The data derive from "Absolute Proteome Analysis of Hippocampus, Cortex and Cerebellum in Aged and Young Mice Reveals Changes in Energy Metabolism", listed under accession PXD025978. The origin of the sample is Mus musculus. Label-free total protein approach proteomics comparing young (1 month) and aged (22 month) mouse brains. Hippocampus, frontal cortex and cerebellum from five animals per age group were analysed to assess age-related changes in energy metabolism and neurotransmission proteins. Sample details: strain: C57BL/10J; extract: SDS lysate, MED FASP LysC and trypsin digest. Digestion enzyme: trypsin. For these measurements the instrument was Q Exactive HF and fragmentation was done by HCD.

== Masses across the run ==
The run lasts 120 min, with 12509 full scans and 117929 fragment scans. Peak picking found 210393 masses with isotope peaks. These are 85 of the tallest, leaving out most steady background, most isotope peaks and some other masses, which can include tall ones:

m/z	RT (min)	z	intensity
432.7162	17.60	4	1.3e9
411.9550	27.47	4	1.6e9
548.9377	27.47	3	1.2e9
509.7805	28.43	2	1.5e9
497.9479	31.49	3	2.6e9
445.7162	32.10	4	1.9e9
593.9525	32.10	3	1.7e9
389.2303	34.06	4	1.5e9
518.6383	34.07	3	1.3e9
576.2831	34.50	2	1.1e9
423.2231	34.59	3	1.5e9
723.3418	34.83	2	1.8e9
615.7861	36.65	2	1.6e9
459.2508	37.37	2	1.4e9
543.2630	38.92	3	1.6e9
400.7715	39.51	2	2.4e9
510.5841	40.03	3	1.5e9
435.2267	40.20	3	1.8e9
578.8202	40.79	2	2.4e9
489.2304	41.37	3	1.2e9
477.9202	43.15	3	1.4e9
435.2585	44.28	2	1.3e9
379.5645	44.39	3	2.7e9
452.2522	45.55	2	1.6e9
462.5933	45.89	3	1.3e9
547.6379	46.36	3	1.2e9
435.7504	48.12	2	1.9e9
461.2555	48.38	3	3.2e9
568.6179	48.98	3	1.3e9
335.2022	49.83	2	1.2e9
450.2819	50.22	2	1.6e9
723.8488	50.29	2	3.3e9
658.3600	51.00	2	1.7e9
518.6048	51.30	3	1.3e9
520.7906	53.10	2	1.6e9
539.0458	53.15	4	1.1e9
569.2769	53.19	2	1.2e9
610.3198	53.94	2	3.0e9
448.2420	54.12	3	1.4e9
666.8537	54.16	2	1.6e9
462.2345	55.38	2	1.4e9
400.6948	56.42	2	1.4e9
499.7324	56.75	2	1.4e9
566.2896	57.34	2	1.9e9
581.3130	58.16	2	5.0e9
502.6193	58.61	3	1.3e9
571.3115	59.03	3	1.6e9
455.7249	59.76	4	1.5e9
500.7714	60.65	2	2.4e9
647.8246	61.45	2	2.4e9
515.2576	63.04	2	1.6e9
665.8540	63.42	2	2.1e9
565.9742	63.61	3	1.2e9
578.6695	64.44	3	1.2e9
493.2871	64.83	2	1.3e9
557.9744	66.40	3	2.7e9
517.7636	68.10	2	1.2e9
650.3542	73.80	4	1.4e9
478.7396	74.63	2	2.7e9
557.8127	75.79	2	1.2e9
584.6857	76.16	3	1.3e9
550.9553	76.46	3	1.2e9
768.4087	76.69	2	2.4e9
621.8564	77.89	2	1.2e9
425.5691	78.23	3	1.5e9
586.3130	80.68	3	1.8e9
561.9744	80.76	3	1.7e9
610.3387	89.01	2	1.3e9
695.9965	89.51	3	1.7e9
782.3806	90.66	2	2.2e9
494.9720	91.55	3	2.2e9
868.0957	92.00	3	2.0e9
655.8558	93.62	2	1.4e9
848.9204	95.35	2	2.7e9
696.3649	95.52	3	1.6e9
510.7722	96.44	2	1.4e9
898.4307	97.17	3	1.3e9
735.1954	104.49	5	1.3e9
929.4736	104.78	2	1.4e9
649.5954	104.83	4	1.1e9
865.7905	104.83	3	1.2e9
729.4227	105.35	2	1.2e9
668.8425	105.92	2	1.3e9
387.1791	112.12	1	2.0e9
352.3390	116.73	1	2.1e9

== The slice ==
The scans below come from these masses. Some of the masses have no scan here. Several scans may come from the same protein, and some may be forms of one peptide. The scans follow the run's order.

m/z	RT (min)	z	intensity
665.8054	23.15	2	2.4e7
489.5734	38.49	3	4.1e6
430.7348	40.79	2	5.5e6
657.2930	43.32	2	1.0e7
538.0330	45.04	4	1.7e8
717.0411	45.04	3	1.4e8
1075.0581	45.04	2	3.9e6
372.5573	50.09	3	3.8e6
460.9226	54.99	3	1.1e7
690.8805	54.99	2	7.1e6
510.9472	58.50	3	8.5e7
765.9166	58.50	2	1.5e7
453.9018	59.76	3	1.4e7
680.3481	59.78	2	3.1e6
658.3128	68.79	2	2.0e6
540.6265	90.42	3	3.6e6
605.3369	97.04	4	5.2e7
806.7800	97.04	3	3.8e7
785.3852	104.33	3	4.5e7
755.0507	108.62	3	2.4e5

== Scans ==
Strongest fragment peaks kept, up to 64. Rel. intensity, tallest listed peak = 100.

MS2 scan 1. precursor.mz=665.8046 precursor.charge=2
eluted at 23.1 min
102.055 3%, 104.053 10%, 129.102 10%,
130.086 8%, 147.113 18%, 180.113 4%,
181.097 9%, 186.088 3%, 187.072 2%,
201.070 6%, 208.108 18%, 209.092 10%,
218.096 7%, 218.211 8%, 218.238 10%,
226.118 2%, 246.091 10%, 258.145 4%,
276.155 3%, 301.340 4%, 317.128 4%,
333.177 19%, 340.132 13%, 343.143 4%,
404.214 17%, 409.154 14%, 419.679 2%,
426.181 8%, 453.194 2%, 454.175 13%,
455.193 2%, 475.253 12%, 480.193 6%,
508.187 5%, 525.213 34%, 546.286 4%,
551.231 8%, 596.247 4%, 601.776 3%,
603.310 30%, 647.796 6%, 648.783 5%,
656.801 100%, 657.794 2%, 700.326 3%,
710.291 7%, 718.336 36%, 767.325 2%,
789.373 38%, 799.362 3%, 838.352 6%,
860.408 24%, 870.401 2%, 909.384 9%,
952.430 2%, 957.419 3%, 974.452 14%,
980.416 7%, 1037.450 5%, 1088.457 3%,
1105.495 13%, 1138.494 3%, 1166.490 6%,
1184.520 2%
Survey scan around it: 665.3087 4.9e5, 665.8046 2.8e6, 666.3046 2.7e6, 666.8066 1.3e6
Call: QPMNAADGAAAGEK - almost certain, 99%
Peak annotations:
  102.06 immonium E
  104.05 immonium M
  129.10 y1-H2O+
  130.09 y1-NH3+
  147.11 y1+
  186.09 int. NA
  187.07 int. AD
  208.11 b2-H2O+
  209.09 b2-NH3+
  218.10 int. MN-CO
  226.12 b2+
  246.09 int. MN
  258.15 y2-H2O+
  276.16 y2+
  317.13 int. MNA
  333.18 y3+
  340.13 b3-NH3+
  343.14 int. PMN
  404.21 y4+
  453.19 b4-H2O+
  454.18 b4-NH3+
  475.25 y5+
  525.21 b5-NH3+
  546.29 y6+
  596.25 b6-NH3+
  601.78 y13++
  603.31 y7+
  656.80 p-H2O++
  700.33 y8-H2O+
  710.29 b7-H2O+
  718.34 y8+
  789.37 y9+
  838.35 b9-H2O+
  860.41 y10+
  909.38 b10-H2O+
  957.42 y11-NH3+
  974.45 y11+
  1037.45 b12-H2O+
  1105.50 y12+
  1166.49 b13-H2O+

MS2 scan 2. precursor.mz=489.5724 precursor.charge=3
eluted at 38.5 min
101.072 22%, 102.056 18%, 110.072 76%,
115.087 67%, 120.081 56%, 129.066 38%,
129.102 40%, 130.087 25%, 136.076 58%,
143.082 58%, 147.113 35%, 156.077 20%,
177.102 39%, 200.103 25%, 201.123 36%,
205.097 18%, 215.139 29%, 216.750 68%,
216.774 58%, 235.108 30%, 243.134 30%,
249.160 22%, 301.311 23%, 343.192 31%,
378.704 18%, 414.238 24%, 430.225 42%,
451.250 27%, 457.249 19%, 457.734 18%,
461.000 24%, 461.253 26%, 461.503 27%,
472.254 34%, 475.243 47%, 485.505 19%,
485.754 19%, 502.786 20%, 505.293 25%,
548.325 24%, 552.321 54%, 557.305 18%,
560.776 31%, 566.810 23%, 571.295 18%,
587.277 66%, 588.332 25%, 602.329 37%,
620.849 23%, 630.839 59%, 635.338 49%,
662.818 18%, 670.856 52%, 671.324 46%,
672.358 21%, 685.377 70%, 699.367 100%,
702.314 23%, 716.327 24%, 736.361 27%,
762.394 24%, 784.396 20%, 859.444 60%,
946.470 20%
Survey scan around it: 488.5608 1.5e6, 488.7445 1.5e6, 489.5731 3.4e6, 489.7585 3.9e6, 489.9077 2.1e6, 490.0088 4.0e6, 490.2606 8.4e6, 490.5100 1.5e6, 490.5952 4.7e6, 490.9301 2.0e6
Call: AAGFSSSPSWEGRK - almost certain, 99%
Peak annotations:
  102.06 immonium E
  115.09 a2+
  120.08 immonium F
  129.10 y1-H2O+
  130.09 y1-NH3+
  143.08 b2+
  147.11 y1+
  200.10 b3+
  430.23 y7++
  472.25 y4-NH3+
  560.78 y10++
  662.82 y12++
  762.39 y6+
  859.44 y7+
  946.47 y8+

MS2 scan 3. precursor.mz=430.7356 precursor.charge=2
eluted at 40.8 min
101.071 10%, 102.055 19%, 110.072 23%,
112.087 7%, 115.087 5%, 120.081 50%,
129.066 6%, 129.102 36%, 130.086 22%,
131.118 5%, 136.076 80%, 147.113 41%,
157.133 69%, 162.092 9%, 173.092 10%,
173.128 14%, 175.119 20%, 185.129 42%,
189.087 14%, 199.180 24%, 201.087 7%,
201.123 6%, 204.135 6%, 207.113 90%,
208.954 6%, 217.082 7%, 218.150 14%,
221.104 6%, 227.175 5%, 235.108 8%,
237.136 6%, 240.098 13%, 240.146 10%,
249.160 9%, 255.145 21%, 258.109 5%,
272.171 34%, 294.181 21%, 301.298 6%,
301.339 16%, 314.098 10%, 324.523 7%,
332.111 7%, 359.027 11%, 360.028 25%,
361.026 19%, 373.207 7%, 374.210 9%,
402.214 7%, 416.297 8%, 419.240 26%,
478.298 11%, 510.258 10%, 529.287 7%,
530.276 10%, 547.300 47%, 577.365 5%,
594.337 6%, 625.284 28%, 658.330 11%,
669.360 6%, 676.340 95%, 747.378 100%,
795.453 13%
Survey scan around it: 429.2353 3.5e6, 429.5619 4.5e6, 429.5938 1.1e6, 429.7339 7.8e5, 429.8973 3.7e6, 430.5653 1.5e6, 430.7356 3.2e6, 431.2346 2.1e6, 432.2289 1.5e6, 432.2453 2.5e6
Call: LAEQFPR - almost certain, 99%
Peak annotations:
  101.07 immonium Q
  102.06 immonium E
  112.09 immonium R-NH3
  120.08 immonium F
  157.13 a2+
  173.09 int. AE-CO
  175.12 y1+
  185.13 b2+
  201.09 int. AE
  240.10 int. EQ-H2O
  255.15 y2-NH3+
  258.11 int. EQ
  272.17 y2+
  402.21 y3-NH3+
  419.24 y3+
  529.29 y4-H2O+
  530.28 y4-NH3+
  547.30 y4+
  658.33 y5-H2O+
  676.34 y5+
  747.38 y6+

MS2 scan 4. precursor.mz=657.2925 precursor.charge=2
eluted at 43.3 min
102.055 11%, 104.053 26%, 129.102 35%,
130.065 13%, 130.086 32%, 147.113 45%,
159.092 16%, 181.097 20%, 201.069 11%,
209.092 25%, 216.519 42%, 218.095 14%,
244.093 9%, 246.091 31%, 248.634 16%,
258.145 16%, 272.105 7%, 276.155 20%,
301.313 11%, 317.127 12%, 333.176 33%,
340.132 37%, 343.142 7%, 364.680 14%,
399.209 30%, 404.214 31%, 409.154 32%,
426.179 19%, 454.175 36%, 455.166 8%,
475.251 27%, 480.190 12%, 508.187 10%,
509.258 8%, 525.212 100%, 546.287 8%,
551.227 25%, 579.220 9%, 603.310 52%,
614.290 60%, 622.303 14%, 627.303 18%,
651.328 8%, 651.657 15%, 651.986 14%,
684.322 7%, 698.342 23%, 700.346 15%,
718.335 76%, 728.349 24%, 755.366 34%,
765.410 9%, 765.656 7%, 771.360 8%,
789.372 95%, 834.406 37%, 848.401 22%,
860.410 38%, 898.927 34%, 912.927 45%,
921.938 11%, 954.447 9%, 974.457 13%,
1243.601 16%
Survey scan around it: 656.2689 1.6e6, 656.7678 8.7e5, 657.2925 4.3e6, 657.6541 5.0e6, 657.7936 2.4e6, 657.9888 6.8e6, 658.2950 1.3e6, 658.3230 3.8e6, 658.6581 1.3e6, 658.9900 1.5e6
Compared with scan 1, the neutral mass is about 17.02 Da lighter. Recurring here: that scan's y4+, y5+, y6+, y7+, y8+, y9+, y10+ and y11+. Shifted by that mass: that scan's b2+ to 209.09.
Call: [-17.0265]-QPMNAADGAAAGEK - almost certain, 99%
Peak annotations:
  102.06 immonium E
  104.05 immonium M
  129.10 y1-H2O+
  130.09 y1-NH3+
  147.11 y1+
  181.10 a2+
  209.09 b2+
  218.10 int. MN-CO
  244.09 int. ADG
  246.09 int. MN
  258.15 y2-H2O+
  276.16 y2+
  317.13 int. MNA
  333.18 y3+
  340.13 b3+
  343.14 int. PMN
  404.21 y4+
  426.18 a4+
  454.18 b4+
  475.25 y5+
  508.19 b5-NH3+
  525.21 b5+
  546.29 y6+
  579.22 b6-NH3+
  603.31 y7+
  718.34 y8+
  771.36 y9-H2O+
  789.37 y9+
  860.41 y10+
  974.46 y11+
Apparently also in the isolation window: RNQPMTPEAVRDNWEK (3+, m/z 657.65): b3+ 399.21, b5+ 627.30, b6+ 728.35, b8+ 954.45, y10+ 1243.60

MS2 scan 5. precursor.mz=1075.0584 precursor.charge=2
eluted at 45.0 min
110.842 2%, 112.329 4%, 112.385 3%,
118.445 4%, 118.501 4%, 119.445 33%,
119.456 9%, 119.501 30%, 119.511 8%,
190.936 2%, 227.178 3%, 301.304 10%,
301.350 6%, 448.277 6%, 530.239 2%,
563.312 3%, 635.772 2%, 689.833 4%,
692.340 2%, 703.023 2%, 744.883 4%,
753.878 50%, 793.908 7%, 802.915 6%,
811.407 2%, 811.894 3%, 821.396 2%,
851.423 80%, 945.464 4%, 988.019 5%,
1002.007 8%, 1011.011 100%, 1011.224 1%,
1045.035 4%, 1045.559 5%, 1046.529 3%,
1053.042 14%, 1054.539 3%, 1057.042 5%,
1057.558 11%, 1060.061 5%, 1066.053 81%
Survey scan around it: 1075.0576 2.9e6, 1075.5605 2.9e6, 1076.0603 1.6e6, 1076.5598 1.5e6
Call: LLLSTDSARQSREEDTSLK - almost certain, 99%
Peak annotations:
  227.18 b2+
  448.28 y4+
  563.31 y5+
  692.34 y6+
  744.88 y13-H2O++
  753.88 y13++
  793.91 b14++
  811.41 y14++
  821.40 y7+
  851.42 b15++
  945.46 b17++
  1002.01 b18++
  1046.53 y9-H2O+
  1066.05 p-H2O++

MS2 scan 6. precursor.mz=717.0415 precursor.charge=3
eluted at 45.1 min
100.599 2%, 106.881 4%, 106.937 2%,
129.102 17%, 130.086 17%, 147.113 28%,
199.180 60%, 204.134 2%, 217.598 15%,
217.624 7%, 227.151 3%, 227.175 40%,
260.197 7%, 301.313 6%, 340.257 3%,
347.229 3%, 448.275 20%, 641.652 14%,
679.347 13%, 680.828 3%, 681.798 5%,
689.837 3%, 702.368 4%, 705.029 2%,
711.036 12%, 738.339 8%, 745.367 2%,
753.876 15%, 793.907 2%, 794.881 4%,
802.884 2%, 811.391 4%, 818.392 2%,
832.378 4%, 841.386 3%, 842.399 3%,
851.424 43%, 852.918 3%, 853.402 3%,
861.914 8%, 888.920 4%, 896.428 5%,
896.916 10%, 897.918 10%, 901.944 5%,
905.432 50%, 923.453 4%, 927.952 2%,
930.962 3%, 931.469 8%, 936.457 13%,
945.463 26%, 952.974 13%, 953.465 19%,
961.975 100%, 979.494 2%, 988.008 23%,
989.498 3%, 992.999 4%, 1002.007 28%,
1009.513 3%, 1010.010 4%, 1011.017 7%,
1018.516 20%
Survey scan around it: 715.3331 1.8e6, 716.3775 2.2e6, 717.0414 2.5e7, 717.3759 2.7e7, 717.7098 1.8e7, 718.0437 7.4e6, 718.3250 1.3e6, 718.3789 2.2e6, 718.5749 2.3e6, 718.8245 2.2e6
Same neutral mass as scan 5, in a different charge state and at about the same time. Recurring here: scan 5's b2+, b14++, b15++, b17++, b18++, y4+, y13++ and y14++.
Call: LLLSTDSARQSREEDTSLK - almost certain, 99%
Peak annotations:
  129.10 y1-H2O+
  130.09 y1-NH3+
  147.11 y1+
  199.18 a2+
  227.18 b2+
  260.20 y2+
  340.26 b3+
  347.23 y3+
  448.28 y4+
  641.65 y17+++
  679.35 y18+++
  711.04 p-H2O+++
  745.37 y13-NH3++
  753.88 y13++
  793.91 b14++
  802.88 y14-NH3++
  811.39 y14++
  851.42 b15++
  852.92 y15-H2O++
  853.40 y15-NH3++
  861.91 y15++
  896.43 y16-H2O++
  896.92 y16-NH3++
  901.94 b16++
  905.43 y16++
  936.46 b17-H2O++
  945.46 b17++
  952.97 y17-H2O++
  953.47 y17-NH3++
  961.98 y17++
  993.00 b18-H2O++
  1002.01 b18++
  1009.51 y18-H2O++
  1010.01 y18-NH3++
  1018.52 y18++

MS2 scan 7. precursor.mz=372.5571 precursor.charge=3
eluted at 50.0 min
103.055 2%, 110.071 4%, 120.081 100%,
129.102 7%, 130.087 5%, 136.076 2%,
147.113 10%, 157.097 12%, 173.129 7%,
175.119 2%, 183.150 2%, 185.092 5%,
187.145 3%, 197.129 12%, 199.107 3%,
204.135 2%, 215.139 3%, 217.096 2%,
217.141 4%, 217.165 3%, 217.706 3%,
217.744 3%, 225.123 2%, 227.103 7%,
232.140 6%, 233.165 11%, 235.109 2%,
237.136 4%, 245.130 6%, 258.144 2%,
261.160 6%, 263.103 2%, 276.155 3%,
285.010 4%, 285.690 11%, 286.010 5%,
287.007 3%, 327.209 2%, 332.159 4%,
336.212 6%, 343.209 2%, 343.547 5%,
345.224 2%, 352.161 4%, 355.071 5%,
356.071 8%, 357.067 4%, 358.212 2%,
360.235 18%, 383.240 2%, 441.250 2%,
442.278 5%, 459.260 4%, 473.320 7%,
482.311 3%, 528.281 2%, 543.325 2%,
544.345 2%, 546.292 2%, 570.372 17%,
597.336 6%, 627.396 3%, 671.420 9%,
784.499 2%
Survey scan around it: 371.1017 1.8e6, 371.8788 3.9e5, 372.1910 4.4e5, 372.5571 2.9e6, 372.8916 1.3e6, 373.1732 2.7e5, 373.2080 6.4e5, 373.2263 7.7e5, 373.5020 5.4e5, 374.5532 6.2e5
Call: SPFITPIGRK - almost certain, 99%
Peak annotations:
  120.08 immonium F
  129.10 y1-H2O+
  130.09 y1-NH3+
  147.11 y1+
  157.10 a2+
  185.09 b2+
  187.15 int. IT-CO
  197.13 int. IT-H2O
  199.11 int. TP
  215.14 int. IT
  233.17 int. FI-CO
  245.13 int. PF
  261.16 int. FI
  285.69 y5++
  327.21 y6-H2O++
  332.16 b3+
  336.21 y6++
  343.21 y3-NH3+
  343.55 y9+++
  358.21 int. PFI
  360.24 y3+
  459.26 int. PFIT
  473.32 y4+
  528.28 b5-H2O+
  546.29 b5+
  570.37 y5+
  671.42 y6+
  784.50 y7+

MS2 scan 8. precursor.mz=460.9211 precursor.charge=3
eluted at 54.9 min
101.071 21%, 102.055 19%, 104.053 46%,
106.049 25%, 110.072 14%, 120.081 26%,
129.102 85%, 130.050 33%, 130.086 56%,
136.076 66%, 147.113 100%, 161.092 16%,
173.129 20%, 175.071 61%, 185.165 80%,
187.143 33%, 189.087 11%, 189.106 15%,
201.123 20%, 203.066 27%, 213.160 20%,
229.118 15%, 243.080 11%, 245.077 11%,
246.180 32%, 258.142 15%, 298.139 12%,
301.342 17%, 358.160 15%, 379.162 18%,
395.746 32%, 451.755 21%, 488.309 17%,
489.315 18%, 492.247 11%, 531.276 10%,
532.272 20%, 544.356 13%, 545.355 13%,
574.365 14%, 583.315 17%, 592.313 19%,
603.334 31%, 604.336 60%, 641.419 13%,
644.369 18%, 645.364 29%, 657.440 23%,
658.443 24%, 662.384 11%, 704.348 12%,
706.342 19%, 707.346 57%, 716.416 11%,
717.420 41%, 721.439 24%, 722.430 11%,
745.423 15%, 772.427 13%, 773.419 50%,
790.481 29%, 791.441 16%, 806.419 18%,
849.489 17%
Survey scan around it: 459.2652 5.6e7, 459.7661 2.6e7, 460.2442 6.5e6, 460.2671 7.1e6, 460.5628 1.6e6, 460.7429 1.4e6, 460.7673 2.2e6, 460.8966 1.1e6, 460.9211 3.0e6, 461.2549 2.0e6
Call: TSETIQFLTRGK - highly likely, 90%
Peak annotations:
  101.07 immonium Q
  102.06 immonium E
  120.08 immonium F
  129.10 y1-H2O+
  130.09 y1-NH3+
  147.11 y1+
  161.09 a2+
  189.09 b2+
  574.37 y5+
  721.44 y6+
  849.49 y7+

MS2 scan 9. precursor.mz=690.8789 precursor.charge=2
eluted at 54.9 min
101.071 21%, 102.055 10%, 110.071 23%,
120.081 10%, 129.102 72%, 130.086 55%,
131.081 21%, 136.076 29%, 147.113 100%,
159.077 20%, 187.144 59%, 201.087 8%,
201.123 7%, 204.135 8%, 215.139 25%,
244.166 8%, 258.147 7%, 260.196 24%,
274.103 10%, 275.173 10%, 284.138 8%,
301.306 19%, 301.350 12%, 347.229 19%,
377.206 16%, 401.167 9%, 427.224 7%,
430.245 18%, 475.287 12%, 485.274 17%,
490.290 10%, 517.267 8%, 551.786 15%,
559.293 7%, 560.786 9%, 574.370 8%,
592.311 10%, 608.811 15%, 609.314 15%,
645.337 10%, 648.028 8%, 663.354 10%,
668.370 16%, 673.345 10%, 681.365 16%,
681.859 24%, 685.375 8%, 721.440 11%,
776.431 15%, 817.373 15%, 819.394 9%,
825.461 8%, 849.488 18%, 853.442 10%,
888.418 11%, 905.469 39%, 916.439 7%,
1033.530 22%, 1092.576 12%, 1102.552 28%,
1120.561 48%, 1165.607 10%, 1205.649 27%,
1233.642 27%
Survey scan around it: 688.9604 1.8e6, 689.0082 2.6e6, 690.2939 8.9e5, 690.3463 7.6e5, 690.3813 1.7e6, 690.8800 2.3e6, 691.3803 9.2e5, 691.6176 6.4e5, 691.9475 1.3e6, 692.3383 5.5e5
Call: TIYRELEQSIK as its M+1 isotope - highly likely, 85%
Peak annotations:
  101.07 immonium Q
  102.06 immonium E
  129.10 y1-H2O+
  130.09 y1-NH3+
  136.08 immonium Y
  147.11 y1+
  187.14 a2+
  201.12 int. SI
  215.14 b2+
  260.20 y2+
  347.23 y3+
  475.29 y4+
  517.27 b8++
  551.79 b9-H2O++
  560.79 b9++
  608.81 b10-NH3++
  609.31 b10-NH3++ isotope
  645.34 b5-H2O+
  663.35 b5+
  681.37 p-H2O++
  681.86 p-NH3++
  776.43 b6+
  905.47 b7+
  1033.53 b8+
  1102.55 b9-H2O+
  1120.56 b9+
  1165.61 y9+
  1205.65 a10+
  1233.64 b10+

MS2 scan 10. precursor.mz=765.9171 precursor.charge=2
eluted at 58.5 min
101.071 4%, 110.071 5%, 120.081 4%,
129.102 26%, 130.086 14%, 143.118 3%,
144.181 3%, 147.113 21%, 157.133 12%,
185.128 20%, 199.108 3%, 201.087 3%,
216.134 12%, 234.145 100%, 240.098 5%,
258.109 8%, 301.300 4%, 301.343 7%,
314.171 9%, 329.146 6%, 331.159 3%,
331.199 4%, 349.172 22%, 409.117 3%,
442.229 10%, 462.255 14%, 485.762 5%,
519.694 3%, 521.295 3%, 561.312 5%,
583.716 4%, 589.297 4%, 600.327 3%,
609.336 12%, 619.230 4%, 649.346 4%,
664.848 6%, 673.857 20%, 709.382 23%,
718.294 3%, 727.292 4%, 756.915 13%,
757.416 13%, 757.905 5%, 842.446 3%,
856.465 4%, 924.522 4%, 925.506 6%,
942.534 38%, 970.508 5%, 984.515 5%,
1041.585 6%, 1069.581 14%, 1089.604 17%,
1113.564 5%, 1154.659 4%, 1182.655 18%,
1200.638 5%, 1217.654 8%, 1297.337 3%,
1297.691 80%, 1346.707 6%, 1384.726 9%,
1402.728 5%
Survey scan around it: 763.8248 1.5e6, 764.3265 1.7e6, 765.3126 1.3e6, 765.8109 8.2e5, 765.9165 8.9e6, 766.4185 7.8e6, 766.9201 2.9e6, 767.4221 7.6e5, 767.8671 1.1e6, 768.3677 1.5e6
Compared with scan 3, the neutral mass is about 670.36 Da heavier. Recurring here: that scan's b2+. Shifted by that mass: that scan's y2+ to 942.53 (y8+ here), y3+ to 1089.60 (y9+ here), y4+ to 1217.65 (y10+ here), y5+ to 1346.71 (y11+ here).
Call: LAEQFPRQVLDSK - almost certain, 99%
Peak annotations:
  101.07 immonium Q
  120.08 immonium F
  129.10 y1-H2O+
  130.09 y1-NH3+
  147.11 y1+
  157.13 a2+
  185.13 b2+
  201.09 int. AE
  216.13 y2-H2O+
  234.15 y2+
  240.10 int. EQ-H2O
  258.11 int. EQ
  314.17 b3+
  329.15 int. AEQ
  331.16 y3-H2O+
  349.17 y3+
  442.23 b4+
  462.26 y4+
  485.76 b8++
  589.30 b5+
  600.33 y10-H2O++
  609.34 y10++
  649.35 b11++
  664.85 y11-H2O++
  673.86 y11++
  709.38 y12++
  756.92 p-H2O++
  757.42 p-H2O++ isotope
  842.45 b7+
  924.52 y8-H2O+
  925.51 y8-NH3+
  942.53 y8+
  970.51 b8+
  1041.59 a9+
  1069.58 b9+
  1089.60 y9+
  1154.66 a10+
  1182.66 b10+
  1200.64 y10-NH3+
  1217.65 y10+
  1297.69 b11+
  1346.71 y11+
  1384.73 b12+

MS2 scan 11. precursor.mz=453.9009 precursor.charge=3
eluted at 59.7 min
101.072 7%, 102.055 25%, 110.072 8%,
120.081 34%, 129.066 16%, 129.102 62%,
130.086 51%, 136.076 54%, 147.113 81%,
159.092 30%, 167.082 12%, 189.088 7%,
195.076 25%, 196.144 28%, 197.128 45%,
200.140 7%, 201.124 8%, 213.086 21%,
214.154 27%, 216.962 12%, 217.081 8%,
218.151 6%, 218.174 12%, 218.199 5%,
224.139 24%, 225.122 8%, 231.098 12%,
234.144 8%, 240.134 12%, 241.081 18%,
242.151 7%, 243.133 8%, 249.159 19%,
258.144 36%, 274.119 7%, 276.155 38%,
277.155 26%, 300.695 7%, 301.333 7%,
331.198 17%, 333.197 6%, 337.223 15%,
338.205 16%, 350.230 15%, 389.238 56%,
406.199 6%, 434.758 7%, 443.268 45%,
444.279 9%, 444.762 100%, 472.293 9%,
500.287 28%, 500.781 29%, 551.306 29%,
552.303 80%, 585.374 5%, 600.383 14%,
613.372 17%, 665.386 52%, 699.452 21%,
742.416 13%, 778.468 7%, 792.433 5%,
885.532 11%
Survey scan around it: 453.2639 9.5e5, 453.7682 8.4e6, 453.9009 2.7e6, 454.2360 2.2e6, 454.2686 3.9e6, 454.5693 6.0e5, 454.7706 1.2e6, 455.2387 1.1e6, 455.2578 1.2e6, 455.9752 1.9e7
Call: EETDWVRLPSK - almost certain, 99%
Peak annotations:
  102.06 a1+
  129.10 y1-H2O+
  130.09 y1-NH3+
  147.11 y1+
  159.09 immonium W
  231.10 a2+
  234.14 y2+
  241.08 b2-H2O+
  300.70 y5++
  331.20 y3+
  350.23 y6++
  434.76 y7-NH3++
  443.27 y7++
  444.28 y4+
  500.78 y8++
  551.31 y9++
  600.38 y5+
  699.45 y6+
  885.53 y7+

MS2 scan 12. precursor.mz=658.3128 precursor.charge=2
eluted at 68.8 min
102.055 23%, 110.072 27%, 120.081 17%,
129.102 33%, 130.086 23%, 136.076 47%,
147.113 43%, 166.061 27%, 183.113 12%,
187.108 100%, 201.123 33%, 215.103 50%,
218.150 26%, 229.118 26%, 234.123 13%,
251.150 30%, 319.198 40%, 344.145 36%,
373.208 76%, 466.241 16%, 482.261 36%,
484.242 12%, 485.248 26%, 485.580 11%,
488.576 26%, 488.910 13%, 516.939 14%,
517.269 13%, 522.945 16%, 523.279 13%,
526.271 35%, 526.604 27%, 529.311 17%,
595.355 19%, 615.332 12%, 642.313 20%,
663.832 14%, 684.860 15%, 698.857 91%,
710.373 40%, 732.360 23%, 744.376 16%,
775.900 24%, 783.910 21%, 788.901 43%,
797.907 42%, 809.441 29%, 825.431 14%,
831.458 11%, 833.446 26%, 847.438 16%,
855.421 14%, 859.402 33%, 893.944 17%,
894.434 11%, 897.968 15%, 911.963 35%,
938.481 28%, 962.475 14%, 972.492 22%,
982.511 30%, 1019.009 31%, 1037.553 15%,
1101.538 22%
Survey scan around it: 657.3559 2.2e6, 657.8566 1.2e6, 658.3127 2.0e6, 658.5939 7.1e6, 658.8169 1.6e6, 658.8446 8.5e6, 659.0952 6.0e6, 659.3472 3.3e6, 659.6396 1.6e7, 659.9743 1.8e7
Call: DVELN[+0.9840]ELEPEK - highly likely, 90%
Peak annotations:
  102.06 immonium E
  129.10 y1-H2O+
  130.09 y1-NH3+
  147.11 y1+
  187.11 a2+
  215.10 b2+
  344.15 b3+
  373.21 y3+
  484.24 y4-H2O+
  615.33 y5+
  744.38 y6+
  859.40 y7+
  972.49 y8+
  1101.54 y9+

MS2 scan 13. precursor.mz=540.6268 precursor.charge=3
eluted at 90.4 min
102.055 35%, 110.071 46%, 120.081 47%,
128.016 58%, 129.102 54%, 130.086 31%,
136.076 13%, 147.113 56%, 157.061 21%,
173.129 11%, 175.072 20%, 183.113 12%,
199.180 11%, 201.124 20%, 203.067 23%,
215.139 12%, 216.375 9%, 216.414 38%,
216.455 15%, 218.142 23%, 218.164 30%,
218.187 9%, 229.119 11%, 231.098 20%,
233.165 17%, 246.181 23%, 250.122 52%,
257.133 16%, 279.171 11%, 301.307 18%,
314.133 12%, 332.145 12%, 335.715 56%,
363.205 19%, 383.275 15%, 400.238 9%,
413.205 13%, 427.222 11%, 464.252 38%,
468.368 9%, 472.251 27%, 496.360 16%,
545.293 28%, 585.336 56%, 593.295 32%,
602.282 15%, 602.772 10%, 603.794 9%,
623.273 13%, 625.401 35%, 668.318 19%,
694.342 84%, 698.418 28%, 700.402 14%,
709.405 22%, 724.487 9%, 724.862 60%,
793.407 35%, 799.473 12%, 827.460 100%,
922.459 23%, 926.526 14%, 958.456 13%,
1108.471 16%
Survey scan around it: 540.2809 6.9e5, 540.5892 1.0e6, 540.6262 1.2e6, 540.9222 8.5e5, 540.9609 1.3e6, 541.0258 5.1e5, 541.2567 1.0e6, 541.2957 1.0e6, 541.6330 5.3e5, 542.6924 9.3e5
Call: SDLRLIEVTETICK - almost certain, 99%
Peak annotations:
  102.06 immonium E
  129.10 y1-H2O+
  130.09 y1-NH3+
  147.11 y1+
  173.13 int. VT-CO
  175.07 a2+
  183.11 int. VT-H2O
  201.12 int. VT
  203.07 b2+
  215.14 int. TI
  229.12 int. DL
  231.10 int. TE
  250.12 y2+
  314.13 int. TET-H2O
  332.15 int. TET
  363.21 y3+
  383.28 int. LRL
  464.25 y4+
  472.25 b4+
  496.36 int. LRLI
  585.34 b5+
  593.30 y5+
  694.34 y6+
  698.42 b6+
  700.40 y12-H2O++
  709.41 y12++
  793.41 y7+
  827.46 b7+
  922.46 y8+
  926.53 b8+

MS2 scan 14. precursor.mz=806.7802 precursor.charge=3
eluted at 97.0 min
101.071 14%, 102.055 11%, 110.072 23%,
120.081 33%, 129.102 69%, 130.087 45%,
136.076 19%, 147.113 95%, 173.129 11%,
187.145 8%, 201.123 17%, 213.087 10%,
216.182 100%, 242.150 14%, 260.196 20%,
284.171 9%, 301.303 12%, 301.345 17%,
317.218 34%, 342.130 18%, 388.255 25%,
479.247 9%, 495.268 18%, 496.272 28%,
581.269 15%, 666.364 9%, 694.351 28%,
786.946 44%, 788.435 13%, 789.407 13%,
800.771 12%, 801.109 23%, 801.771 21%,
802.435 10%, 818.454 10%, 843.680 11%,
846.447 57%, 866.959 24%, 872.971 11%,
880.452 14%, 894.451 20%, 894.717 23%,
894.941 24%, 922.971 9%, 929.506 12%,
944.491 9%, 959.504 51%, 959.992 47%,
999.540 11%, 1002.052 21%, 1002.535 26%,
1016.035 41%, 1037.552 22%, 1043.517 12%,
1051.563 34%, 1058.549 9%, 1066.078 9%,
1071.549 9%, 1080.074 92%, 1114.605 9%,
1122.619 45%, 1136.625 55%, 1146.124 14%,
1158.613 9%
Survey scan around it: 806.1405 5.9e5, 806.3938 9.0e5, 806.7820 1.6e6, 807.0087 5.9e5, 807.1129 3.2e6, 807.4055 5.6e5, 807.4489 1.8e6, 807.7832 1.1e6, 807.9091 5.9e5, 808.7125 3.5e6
Call: GALYRIGDLQAFVGRDAGGIAGLK - almost certain, 99%
Peak annotations:
  101.07 a2+
  120.08 immonium F
  129.10 y1-H2O+
  130.09 y1-NH3+
  136.08 immonium Y
  147.11 y1+
  242.15 b3+
  260.20 y2+
  317.22 y3+
  388.26 y4+
  666.36 y14++
  786.95 y16++
  800.77 p-H2O+++
  801.11 p-NH3+++
  818.45 a8+
  846.45 b8+
  866.96 b16++
  872.97 y18++
  929.51 y19++
  959.50 b19++
  1016.04 b20++
  1051.56 b21++
  1071.55 b22-NH3++
  1080.07 b22++
  1136.63 b23++
  1158.61 b11+

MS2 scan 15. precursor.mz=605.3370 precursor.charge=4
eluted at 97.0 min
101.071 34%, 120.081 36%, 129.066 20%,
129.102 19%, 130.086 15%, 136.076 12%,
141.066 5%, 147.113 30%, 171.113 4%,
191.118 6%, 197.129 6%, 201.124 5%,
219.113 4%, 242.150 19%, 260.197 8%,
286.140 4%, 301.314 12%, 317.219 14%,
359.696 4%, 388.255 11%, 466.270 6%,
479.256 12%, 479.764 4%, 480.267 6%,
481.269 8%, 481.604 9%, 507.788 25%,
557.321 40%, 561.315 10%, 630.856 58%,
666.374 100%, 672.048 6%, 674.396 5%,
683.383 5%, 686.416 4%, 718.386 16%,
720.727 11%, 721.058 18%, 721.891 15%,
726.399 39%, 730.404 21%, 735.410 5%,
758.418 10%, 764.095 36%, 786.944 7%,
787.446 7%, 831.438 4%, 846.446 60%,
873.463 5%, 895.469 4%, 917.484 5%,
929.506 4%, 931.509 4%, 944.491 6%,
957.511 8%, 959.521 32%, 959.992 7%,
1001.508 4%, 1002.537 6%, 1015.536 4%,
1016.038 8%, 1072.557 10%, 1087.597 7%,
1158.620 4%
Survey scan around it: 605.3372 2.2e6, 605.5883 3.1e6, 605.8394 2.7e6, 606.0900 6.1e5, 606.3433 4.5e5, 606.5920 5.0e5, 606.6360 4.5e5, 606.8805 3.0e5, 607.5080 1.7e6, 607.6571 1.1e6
The same neutral mass as scan 14, at another charge and at about the same time. The peaks in common include scan 14's b20++, y1+, y2+, y3+, y4+, y14++, y16++ and y19++.
Call: GALYRIGDLQAFVGRDAGGIAGLK - almost certain, 99%
Peak annotations:
  101.07 a2+
  120.08 immonium F
  129.07 b2+
  129.10 y1-H2O+
  130.09 y1-NH3+
  136.08 immonium Y
  147.11 y1+
  171.11 int. IG
  191.12 int. AF-CO
  219.11 int. AF
  242.15 b3+
  260.20 y2+
  286.14 int. IGD
  317.22 y3+
  388.26 y4+
  480.27 b9++
  507.79 y11++
  557.32 y12++
  561.32 b5+
  630.86 y13++
  666.37 y14++
  672.05 y20+++
  674.40 b6+
  686.42 y8+
  721.89 y15-NH3++
  726.40 y21+++
  730.40 y15++
  764.10 y22+++
  786.94 y16++
  787.45 y16++ isotope
  846.45 b8+
  929.51 y19++
  959.52 b9+
  1016.04 b20++
  1087.60 b10+
  1158.62 b11+

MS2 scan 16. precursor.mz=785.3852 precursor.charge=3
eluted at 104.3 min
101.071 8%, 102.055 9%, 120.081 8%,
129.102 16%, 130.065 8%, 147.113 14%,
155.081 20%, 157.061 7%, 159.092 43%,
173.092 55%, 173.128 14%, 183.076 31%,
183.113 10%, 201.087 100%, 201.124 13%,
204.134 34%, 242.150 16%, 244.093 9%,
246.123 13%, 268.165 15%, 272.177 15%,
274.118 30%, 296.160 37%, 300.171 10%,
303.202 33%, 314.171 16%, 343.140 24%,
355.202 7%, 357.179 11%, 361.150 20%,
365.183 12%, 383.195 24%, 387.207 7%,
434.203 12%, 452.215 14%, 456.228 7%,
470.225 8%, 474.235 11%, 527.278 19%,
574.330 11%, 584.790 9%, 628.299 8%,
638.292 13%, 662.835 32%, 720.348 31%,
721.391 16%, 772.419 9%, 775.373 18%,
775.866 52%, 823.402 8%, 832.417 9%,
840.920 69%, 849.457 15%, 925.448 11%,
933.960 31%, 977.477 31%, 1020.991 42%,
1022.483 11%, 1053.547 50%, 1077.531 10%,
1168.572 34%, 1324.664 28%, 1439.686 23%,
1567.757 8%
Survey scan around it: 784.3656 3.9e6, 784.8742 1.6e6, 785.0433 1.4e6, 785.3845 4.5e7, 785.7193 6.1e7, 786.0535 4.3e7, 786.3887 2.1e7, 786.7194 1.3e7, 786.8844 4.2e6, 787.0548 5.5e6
Call: EALSSWLQDGVDGFQFRDVGK - almost certain, 99%
Peak annotations:
  101.07 immonium Q
  102.06 a1+
  120.08 immonium F
  129.10 y1-H2O+
  147.11 y1+
  159.09 immonium W
  173.09 a2+
  173.13 int. LS-CO
  183.08 b2-H2O+
  183.11 int. LS-H2O
  201.09 b2+
  201.12 int. LS
  204.13 y2+
  242.15 int. LQ
  244.09 int. QD
  246.12 int. SW-CO
  272.18 int. WL-CO
  274.12 int. SW
  296.16 b3-H2O+
  300.17 int. WL
  303.20 y3+
  314.17 b3+
  343.14 int. SSW-H2O
  357.18 int. LQD
  361.15 int. SSW
  383.20 b4-H2O+
  470.23 b5-H2O+
  474.24 int. LSSW
  527.28 y9++
  574.33 y5+
  584.79 y10++
  662.84 y12++
  720.35 y13++
  775.37 y14-H2O++
  775.87 y14-NH3++
  840.92 y15++
  849.46 y7+
  925.45 y16-NH3++
  933.96 y16++
  977.48 y17++
  1020.99 y18++
  1053.55 y9+
  1077.53 y19++
  1168.57 y10+
  1324.66 y12+
  1439.69 y13+
  1567.76 y14+

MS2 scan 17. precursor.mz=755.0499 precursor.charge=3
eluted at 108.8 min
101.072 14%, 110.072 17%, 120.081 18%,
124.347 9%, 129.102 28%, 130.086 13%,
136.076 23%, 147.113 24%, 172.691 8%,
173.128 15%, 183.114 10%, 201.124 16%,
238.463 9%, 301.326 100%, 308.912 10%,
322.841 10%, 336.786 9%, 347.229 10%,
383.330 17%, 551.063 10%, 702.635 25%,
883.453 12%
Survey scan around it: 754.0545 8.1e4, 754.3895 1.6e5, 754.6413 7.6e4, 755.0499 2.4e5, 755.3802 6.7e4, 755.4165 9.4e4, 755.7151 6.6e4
Call: unidentified

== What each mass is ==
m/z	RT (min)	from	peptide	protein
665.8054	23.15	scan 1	QPMNAADGAAAGEK	Slc3a2
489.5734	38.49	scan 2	AAGFSSSPSWEGRK	Dhx29
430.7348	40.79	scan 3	LAEQFPR	Btf3l4
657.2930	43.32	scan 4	[-17.0265]-QPMNAADGAAAGEK	Slc3a2
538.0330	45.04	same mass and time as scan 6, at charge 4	LLLSTDSARQSREEDTSLK	Slc3a2
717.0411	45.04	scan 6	LLLSTDSARQSREEDTSLK	Slc3a2
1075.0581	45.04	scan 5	LLLSTDSARQSREEDTSLK	Slc3a2
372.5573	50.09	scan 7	SPFITPIGRK	Dhx29
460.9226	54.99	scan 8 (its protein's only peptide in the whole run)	TSETIQFLTRGK	Eef1akmt1 (rests on one peptide)
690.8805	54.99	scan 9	TIYRELEQSIK as its M+1 isotope	Pacsin2
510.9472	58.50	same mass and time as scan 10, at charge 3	LAEQFPRQVLDSK	Btf3l4
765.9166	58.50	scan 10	LAEQFPRQVLDSK	Btf3l4
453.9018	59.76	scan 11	EETDWVRLPSK	Cnpy3
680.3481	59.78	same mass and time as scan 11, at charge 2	EETDWVRLPSK	Cnpy3
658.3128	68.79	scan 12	DVELN[+0.9840]ELEPEK	Slc3a2
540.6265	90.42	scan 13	SDLRLIEVTETICK	Cnpy3
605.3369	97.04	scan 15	GALYRIGDLQAFVGRDAGGIAGLK	Slc3a2
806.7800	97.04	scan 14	GALYRIGDLQAFVGRDAGGIAGLK	Slc3a2
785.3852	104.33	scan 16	EALSSWLQDGVDGFQFRDVGK	Slc3a2
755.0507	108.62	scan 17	not assigned	-

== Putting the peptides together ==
- Scans 1, 4, 5, 6, 12, 14, 15 and 16: 5 peptides of Amino acid transporter heavy chain SLC3A2 (Slc3a2, P10852). These scans cover residues 11-35, 115-138, 226-246 and 488-506 of its 526 residues.
- Scans 2 and 7: 2 peptides of ATP-dependent RNA helicase DHX29 (Dhx29, Q6PGC1). These scans cover residues 1108-1117 and 1186-1199 of its 1365 residues.
- Scans 3 and 10: 2 peptides of Transcription factor BTF3 homolog 4 (Btf3l4, Q9CQH7). These scans cover residues 116-128 of its 158 residues.
- Scans 11 and 13: 2 peptides of Protein canopy homolog 3 (Cnpy3, Q9DAU1). These scans cover residues 38-48 and 92-105 of its 276 residues.